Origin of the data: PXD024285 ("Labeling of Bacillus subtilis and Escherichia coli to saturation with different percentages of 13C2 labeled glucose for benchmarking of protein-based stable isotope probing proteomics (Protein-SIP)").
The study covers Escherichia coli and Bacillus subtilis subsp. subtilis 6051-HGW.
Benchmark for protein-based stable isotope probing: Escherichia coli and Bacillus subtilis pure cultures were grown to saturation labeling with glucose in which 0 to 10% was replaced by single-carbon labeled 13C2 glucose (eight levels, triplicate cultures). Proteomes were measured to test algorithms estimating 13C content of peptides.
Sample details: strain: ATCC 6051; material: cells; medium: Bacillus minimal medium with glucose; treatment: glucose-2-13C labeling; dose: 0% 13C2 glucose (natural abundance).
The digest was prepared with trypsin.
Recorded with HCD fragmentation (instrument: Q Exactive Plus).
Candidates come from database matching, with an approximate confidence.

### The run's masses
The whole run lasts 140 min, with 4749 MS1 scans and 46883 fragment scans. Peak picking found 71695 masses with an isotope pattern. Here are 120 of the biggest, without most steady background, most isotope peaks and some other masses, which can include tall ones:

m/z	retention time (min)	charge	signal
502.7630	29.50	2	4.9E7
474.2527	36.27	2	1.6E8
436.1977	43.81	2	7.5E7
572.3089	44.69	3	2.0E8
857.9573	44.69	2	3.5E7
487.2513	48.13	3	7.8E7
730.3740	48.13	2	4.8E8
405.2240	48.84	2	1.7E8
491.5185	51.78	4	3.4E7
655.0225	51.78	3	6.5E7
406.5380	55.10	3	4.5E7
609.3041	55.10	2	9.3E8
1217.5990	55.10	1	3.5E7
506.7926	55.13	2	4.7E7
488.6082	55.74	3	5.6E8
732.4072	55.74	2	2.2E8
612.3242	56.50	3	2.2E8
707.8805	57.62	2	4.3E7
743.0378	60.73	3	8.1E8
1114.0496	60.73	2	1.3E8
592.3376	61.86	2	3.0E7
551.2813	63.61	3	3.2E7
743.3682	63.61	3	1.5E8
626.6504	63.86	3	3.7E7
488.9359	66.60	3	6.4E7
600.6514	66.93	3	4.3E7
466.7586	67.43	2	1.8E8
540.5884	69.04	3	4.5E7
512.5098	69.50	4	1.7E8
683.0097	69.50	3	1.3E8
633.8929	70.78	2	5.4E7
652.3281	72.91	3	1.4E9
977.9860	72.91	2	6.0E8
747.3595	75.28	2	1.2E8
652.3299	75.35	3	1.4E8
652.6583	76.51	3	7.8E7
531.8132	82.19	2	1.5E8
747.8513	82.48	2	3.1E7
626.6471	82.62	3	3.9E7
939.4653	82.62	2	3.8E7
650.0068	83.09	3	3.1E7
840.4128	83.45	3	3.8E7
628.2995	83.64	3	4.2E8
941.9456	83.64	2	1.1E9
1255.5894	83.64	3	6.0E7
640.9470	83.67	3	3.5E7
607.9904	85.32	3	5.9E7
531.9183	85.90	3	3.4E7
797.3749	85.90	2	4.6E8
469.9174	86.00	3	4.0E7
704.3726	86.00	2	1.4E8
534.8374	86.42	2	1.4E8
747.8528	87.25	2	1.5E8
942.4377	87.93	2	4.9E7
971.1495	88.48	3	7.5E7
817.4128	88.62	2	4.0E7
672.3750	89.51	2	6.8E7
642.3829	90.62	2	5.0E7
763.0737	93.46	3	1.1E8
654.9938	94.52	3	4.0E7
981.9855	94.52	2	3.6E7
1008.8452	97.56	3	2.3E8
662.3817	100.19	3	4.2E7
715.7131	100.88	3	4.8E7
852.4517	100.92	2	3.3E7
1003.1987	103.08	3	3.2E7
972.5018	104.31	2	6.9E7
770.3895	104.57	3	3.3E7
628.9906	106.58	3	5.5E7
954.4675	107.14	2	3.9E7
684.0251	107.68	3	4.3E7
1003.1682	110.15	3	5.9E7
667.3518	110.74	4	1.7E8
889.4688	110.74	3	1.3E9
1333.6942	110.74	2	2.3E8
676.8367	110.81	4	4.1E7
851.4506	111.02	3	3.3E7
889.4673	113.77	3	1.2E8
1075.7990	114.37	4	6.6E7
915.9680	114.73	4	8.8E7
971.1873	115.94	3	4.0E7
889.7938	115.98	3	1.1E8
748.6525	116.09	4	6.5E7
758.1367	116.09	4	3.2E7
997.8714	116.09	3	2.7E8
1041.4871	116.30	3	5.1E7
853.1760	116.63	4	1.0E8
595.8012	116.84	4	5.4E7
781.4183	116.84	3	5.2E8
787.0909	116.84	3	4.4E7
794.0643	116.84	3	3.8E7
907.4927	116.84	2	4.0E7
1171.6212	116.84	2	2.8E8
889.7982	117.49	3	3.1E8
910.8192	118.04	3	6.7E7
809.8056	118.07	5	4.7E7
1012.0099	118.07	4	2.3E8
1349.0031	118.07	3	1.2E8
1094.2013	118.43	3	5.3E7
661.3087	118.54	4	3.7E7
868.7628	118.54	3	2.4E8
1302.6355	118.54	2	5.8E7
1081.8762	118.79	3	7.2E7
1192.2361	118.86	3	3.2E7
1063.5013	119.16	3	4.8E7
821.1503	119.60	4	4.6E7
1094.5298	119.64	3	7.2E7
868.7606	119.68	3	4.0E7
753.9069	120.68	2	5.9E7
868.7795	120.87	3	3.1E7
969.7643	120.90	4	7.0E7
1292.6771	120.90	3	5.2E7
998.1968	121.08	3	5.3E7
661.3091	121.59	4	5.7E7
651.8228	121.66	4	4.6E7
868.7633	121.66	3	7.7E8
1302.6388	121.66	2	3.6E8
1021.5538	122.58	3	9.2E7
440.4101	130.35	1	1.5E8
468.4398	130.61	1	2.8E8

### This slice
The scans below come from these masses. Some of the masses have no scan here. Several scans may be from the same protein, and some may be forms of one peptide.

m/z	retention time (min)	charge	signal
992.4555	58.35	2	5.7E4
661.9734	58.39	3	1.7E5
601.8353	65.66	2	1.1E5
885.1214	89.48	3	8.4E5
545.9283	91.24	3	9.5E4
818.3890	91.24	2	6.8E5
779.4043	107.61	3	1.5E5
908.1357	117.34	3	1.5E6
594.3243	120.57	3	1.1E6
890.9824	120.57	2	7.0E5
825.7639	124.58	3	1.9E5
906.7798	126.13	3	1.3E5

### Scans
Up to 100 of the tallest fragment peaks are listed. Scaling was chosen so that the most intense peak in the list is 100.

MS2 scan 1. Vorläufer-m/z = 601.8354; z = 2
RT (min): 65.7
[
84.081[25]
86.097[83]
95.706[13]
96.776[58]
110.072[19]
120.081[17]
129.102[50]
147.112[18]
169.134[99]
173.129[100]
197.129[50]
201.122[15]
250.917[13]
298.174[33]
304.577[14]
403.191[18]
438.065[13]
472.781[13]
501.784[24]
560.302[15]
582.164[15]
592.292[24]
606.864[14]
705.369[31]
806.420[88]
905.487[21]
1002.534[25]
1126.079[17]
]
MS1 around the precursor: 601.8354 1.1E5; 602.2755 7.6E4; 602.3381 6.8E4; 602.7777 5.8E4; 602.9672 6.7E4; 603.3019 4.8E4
Fragment assignments:
- y(1) +K, 147.112
- y(6), 592.292
- y(7) +L, 705.369
- y(8) +T, 806.420
- y(9) +V, 905.487
- y(10) +P, 1002.534
- b(2) +SL, 201.122
- b(3) +P, 298.174
- y(1)-H2O, 129.102
- a(2), 173.129
- internal PV-CO, 169.134
- internal PV, 197.129
- imm(K-NH3), 84.081
- imm(L/I), 86.097
Interpretation: SLPVTLAADTSK (99%)

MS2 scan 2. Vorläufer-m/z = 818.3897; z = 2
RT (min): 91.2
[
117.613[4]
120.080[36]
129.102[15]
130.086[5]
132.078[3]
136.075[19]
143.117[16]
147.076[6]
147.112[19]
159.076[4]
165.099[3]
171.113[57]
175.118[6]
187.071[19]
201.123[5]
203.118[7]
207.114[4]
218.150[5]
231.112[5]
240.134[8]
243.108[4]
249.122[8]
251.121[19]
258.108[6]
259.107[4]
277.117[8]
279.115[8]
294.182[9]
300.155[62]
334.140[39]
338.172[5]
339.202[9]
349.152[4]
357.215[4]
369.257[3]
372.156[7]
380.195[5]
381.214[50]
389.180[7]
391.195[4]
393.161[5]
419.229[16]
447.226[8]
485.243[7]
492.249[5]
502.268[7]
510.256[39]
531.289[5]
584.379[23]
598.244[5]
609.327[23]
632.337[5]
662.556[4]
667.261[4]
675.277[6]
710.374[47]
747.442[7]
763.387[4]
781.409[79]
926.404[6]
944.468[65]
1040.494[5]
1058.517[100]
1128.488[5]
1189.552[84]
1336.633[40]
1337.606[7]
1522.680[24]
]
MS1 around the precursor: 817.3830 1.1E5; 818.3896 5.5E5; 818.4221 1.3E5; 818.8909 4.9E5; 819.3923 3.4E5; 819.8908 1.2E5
Fragment assignments:
- y(1) +K, 147.112
- y(2) +F, 294.182
- y(3) +S, 381.214
- y(4) +E, 510.256
- y(5) +V, 609.327
- y(6) +T, 710.374
- y(7) +A, 781.409
- y(8) +Y, 944.468
- y(9) +N, 1058.517
- y(10) +M, 1189.552
- y(11) +F, 1336.633
- y(13) +GE, 1522.680
- b(2) +IG, 171.113
- b(3) +E, 300.155
- b(4) +F, 447.226
- b(8), 926.404
- y(1)-H2O, 129.102
- y(1)-NH3, 130.086
- y(4)-H2O, 492.249
- y(7)-H2O, 763.387
- y(9)-H2O, 1040.494
- b(6)-NH3, 675.277
- a(2), 143.117
- a(4), 419.229
- internal GE-CO, 159.076
- internal GE, 187.071
- internal TV, 201.123
- internal EF-CO, 249.122
- internal FM-CO, 251.121
- internal EF-H2O, 259.107
- internal EF, 277.117
- internal FM, 279.115
- internal GEF, 334.140
- internal NYA, 349.152
- internal FMN, 393.161
- imm(F), 120.080
- imm(Y), 136.075
Interpretation: IGEFMNYATVESFK (99%)

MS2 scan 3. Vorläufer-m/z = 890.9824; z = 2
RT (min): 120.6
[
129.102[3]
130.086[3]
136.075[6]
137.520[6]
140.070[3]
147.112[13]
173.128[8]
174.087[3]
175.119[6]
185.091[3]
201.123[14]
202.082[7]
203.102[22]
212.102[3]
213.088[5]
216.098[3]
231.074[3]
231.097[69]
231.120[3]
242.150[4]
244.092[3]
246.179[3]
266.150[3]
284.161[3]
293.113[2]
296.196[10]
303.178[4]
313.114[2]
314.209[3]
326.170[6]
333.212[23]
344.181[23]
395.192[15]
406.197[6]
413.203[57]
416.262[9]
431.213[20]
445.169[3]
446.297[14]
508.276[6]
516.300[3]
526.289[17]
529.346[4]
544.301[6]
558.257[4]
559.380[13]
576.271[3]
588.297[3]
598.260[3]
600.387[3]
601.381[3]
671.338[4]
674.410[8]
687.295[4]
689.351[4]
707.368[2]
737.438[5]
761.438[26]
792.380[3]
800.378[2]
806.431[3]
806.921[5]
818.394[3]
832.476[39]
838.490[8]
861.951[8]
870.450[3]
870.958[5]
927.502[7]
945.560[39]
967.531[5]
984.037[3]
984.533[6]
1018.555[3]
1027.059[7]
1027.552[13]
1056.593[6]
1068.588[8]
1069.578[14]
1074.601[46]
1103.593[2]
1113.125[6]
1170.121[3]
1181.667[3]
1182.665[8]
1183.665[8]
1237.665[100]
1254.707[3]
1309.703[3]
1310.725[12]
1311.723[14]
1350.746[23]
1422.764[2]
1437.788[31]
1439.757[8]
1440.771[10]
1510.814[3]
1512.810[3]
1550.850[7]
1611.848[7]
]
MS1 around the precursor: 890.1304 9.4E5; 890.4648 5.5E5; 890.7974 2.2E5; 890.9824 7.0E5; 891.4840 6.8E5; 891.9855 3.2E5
Fragment assignments:
- y(1) +K, 147.112
- y(2) +V, 246.179
- y(3) +S, 333.212
- y(4) +L, 446.297
- y(5) +I, 559.380
- y(6) +D, 674.410
- y(7) +S, 761.438
- y(8) +A, 832.476
- y(9) +L, 945.560
- y(10) +E, 1074.601
- y(11) +Y, 1237.665
- y(12) +I, 1350.746
- y(13) +S, 1437.788
- b(2) +TE, 231.097
- b(3) +L, 344.181
- b(4) +S, 431.213
- b(5) +I, 544.301
- y(1)-H2O, 129.102
- y(1)-NH3, 130.086
- y(10)-H2O, 1056.593
- b(2)-H2O, 213.088
- b(3)-H2O, 326.170
- b(4)-H2O, 413.203
- b(5)-H2O, 526.289
- b(6)-H2O, 689.351
- b(7)-H2O, 818.394
- a(2), 203.102
- a(5), 516.300
- internal LS-CO, 173.128
- internal LS, 201.123
- internal YE, 293.113
- internal LSI-H2O, 296.196
- internal LSI, 314.209
- internal IYE, 406.197
- imm(Y), 136.075
Interpretation: TELSIYELASDILSVK (99%)
Likely interfering peptide: NSQDGISLIQTAEGALTETHAILQR, charge 3, m/z 889.46; its peaks: y(1) 175.119, b(2) 202.082, y(2) 303.178, y(3) 416.262, b(4) 445.169, y(4) 529.346, y(6) 737.438, y(7) 838.490, y(8) 967.531, y(10) 1181.667

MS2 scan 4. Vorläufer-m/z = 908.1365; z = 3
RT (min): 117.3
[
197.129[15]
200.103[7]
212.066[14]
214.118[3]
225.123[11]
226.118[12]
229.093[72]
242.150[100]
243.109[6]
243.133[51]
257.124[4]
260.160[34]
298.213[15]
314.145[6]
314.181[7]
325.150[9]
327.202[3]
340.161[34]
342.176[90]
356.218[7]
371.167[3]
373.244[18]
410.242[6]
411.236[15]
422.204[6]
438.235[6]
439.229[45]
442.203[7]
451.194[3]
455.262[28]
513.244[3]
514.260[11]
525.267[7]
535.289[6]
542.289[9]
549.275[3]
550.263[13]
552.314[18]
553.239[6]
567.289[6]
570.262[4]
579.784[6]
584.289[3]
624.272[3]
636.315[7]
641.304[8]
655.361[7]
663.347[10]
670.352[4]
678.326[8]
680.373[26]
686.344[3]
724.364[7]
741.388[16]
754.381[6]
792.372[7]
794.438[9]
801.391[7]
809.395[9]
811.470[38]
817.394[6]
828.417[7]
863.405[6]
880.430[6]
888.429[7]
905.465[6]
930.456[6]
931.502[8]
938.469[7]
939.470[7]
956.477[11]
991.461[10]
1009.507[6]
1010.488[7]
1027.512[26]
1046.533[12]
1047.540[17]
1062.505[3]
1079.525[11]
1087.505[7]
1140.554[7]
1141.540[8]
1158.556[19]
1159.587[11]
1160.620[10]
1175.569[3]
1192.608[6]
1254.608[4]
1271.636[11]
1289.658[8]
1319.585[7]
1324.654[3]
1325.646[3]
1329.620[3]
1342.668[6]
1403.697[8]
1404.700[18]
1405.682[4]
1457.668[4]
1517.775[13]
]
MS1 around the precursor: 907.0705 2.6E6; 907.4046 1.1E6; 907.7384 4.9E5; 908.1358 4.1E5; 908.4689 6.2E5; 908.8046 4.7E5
Fragment assignments: none made
Interpretation: unidentified

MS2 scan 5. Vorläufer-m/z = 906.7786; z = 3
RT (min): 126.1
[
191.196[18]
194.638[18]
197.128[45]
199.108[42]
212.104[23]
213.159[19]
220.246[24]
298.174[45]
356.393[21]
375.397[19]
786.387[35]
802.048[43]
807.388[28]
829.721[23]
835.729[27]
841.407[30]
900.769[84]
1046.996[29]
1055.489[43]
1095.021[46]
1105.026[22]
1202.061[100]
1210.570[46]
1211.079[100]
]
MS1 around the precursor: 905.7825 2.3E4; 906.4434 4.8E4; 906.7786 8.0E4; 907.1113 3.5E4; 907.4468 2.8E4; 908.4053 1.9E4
Fragment assignments: none made
Interpretation: unknown

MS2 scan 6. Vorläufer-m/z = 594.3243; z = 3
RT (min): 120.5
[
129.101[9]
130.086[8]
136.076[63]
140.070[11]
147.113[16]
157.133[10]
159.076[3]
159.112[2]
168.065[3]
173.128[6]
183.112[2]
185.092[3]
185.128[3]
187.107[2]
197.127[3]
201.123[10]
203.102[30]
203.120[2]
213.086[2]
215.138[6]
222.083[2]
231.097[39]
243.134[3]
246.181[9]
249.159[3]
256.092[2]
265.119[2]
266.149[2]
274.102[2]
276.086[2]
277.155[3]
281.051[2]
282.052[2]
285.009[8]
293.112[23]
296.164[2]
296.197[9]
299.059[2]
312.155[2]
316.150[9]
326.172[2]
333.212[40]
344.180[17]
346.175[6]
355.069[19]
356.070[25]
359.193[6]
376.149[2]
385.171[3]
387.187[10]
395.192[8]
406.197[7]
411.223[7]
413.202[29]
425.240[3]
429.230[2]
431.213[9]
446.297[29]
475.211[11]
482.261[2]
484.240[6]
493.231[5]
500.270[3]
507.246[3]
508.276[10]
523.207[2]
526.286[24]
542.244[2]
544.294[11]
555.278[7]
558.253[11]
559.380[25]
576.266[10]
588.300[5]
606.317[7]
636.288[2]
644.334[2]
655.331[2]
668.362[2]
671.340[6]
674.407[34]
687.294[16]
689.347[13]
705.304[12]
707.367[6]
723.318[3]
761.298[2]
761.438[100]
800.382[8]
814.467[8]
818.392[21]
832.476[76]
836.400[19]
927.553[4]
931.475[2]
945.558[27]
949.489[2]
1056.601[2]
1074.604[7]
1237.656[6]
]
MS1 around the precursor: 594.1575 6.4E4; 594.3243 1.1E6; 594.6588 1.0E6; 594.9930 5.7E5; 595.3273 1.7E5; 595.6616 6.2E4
The same neutral mass as scan 3, in a different charge state and at about the same time. The peaks in common include scan 3's y(4), y(5), y(6), y(7), y(8), y(9), y(10) and y(11).
Fragment assignments:
- y(1) +K, 147.113
- y(2) +V, 246.181
- y(3) +S, 333.212
- y(4) +L, 446.297
- y(5) +I, 559.380
- y(6) +D, 674.407
- y(7) +S, 761.438
- y(8) +A, 832.476
- y(9) +L, 945.558
- y(10) +E, 1074.604
- y(11) +Y, 1237.656
- b(2) +TE, 231.097
- b(3) +L, 344.180
- b(4) +S, 431.213
- b(5) +I, 544.294
- b(6) +Y, 707.367
- b(7) +E, 836.400
- b(8) +L, 949.489
- y(1)-H2O, 129.101
- y(1)-NH3, 130.086
- y(4)-NH3^2, 215.138
- y(8)-H2O, 814.467
- y(9)-H2O, 927.553
- y(10)-H2O, 1056.601
- b(2)-H2O, 213.086
- b(3)-H2O, 326.172
- b(4)-H2O, 413.202
- b(5)-H2O, 526.286
- b(6)-H2O, 689.347
- b(7)-H2O, 818.392
- b(8)-H2O, 931.475
- a(2), 203.102
- internal LA-CO, 157.133
- internal AS, 159.076
- internal SV-CO, 159.112
- internal LS-CO, 173.128
- internal LS-H2O, 183.112
- internal LA, 185.128
- internal SV, 187.107
- internal LS, 201.123
- internal EL, 243.134
- internal IY-CO, 249.159
- internal ASD-H2O, 256.092
- internal YE-CO, 265.119
- internal ASD, 274.102
- internal IY, 277.155
- internal YE, 293.112
- internal SDI, 316.150
- internal LASD, 387.187
- internal IYE, 406.197
- internal SIYE, 493.231
- imm(Y), 136.076
Interpretation: TELSIYELASDILSVK (99%)

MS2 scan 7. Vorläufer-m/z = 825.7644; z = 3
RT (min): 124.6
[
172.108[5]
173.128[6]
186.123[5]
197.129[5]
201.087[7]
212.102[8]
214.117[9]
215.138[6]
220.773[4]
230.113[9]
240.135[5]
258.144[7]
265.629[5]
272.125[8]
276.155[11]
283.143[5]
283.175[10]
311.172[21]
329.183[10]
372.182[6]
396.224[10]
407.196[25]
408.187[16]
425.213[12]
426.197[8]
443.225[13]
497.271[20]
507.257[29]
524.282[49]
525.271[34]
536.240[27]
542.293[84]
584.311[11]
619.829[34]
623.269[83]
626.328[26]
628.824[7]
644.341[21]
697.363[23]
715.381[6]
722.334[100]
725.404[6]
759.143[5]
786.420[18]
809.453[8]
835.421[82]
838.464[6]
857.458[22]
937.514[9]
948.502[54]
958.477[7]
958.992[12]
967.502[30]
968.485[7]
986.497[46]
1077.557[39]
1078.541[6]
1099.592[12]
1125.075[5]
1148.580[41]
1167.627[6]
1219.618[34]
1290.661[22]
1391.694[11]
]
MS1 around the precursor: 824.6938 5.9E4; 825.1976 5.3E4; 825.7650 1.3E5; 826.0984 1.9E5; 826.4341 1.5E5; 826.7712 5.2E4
Fragment assignments:
- y(2) +EK, 276.155
- y(3) +M, 407.196
- y(4) +E, 536.240
- y(5) +S, 623.269
- y(6) +V, 722.334
- y(7) +I, 835.421
- y(8) +L, 948.502
- y(9) +E, 1077.557
- y(10) +A, 1148.580
- y(11) +A, 1219.618
- y(12) +A, 1290.661
- y(13) +T, 1391.694
- y(19)^2, 967.502
- b(3) +AGT, 230.113
- b(4) +V, 329.183
- b(5) +N, 443.225
- b(6) +V, 542.293
- b(9) +PGI, 809.453
- b(11) +GA, 937.514
- y(2)-H2O, 258.144
- y(19)-H2O^2, 958.477
- y(19)-NH3^2, 958.992
- b(3)-H2O, 212.102
- b(4)-H2O, 311.172
- b(5)-H2O, 425.213
- b(5)-NH3, 426.197
- b(6)-H2O, 524.282
- b(6)-NH3, 525.271
- b(13)-H2O, 1167.627
- internal VN-CO, 186.123
- internal VP, 197.129
- internal AE, 201.087
- internal VN, 214.117
- internal AAE, 272.125
- internal PGIGA, 396.224
Interpretation: AGTVNVPGIGAFTAAAELIVSEMEK (99%)

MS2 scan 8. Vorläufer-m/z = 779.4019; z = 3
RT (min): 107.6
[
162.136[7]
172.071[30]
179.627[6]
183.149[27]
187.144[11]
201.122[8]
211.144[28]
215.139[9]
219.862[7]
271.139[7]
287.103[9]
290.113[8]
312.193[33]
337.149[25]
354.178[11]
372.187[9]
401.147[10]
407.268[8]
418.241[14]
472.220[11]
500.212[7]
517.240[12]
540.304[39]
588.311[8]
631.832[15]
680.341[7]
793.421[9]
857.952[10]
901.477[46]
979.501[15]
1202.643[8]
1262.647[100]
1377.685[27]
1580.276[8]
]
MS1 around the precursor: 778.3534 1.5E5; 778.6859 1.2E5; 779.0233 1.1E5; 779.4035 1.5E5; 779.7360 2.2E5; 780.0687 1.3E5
Fragment assignments:
- y(3) +DRK, 418.241
- y(5) +FD, 680.341
- y(6) +I, 793.421
- y(7) +W, 979.501
- y(10) +PSV, 1262.647
- y(10)^2, 631.832
- y(11) +D, 1377.685
- y(15)^2, 901.477
- b(2) +GN, 172.071
- b(3) +V, 271.139
- b(4) +T, 372.187
- b(4)-H2O, 354.178
- b(5)-H2O, 517.240
- internal PI-CO, 183.149
- internal IT-CO, 187.144
- internal VT, 201.122
- internal PI, 211.144
- internal IT, 215.139
- internal PIT, 312.193
- internal PITID, 540.304
Interpretation: GNVTYPITIDPSVWIFDDRK (99%)

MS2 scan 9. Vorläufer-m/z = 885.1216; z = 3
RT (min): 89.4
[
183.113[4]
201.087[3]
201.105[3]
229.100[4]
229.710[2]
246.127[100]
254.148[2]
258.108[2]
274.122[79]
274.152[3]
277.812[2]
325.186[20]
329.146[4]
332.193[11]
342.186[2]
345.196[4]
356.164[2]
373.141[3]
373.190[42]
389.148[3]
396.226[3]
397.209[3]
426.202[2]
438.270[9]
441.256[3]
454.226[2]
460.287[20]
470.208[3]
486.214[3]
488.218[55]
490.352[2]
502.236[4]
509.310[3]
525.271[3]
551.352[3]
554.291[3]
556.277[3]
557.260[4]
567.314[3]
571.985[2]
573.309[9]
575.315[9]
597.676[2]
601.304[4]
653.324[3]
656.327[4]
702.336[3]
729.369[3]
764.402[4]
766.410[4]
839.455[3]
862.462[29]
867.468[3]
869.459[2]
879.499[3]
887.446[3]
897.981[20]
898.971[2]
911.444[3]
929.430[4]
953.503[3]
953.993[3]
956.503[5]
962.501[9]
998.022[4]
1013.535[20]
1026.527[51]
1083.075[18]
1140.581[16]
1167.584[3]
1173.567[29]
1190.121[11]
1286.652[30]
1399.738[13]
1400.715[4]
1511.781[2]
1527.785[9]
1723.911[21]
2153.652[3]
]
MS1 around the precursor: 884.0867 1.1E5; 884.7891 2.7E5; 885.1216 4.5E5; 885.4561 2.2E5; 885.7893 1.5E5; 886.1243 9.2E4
Fragment assignments: none made
Interpretation: unknown

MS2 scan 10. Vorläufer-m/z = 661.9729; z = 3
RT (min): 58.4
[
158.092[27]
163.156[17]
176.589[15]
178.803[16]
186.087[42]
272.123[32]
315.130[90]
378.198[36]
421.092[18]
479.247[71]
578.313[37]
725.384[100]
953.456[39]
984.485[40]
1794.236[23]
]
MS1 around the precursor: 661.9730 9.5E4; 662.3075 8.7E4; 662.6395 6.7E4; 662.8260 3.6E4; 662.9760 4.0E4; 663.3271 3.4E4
Fragment assignments:
- y(4), 378.198
- y(5) +T, 479.247
- y(6) +V, 578.313
- y(7) +F, 725.384
- y(9) +C[Carbamidomethyl]V, 984.485
- b(2) +NA, 186.087
- b(3) +E, 315.130
- a(2), 158.092
Interpretation: NAEPNSSATQC[Carbamidomethyl]VFVTSSGK (90%)

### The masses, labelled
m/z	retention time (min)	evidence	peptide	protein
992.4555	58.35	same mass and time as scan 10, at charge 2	NAEPNSSATQC[Carbamidomethyl]VFVTSSGK	ylaL
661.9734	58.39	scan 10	NAEPNSSATQC[Carbamidomethyl]VFVTSSGK	ylaL
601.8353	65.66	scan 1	SLPVTLAADTSK	nifS
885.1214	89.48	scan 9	unassigned	-
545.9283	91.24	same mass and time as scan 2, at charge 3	IGEFMNYATVESFK	comN
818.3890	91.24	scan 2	IGEFMNYATVESFK	comN
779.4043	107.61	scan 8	GNVTYPITIDPSVWIFDDRK	ylaL
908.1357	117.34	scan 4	unassigned	-
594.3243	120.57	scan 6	TELSIYELASDILSVK	comN
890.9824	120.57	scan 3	TELSIYELASDILSVK	comN
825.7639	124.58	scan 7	AGTVNVPGIGAFTAAAELIVSEMEK	nifS
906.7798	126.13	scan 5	unassigned	-

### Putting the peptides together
- Scans 1 and 7: 2 peptides of Putative cysteine desulfurase NifS (nifS, P38033). These scans cover residues 233-257 and 277-288 of its 395 residues.
- Scans 2, 3 and 6: 2 peptides of Post-transcriptional regulator ComN (comN, O32049). These scans cover residues 50-79 of its 98 residues.
- Scans 8 and 10: 2 peptides of Uncharacterized protein YlaL (ylaL, O07636). These scans cover residues 8-27 and 92-110 of its 161 residues.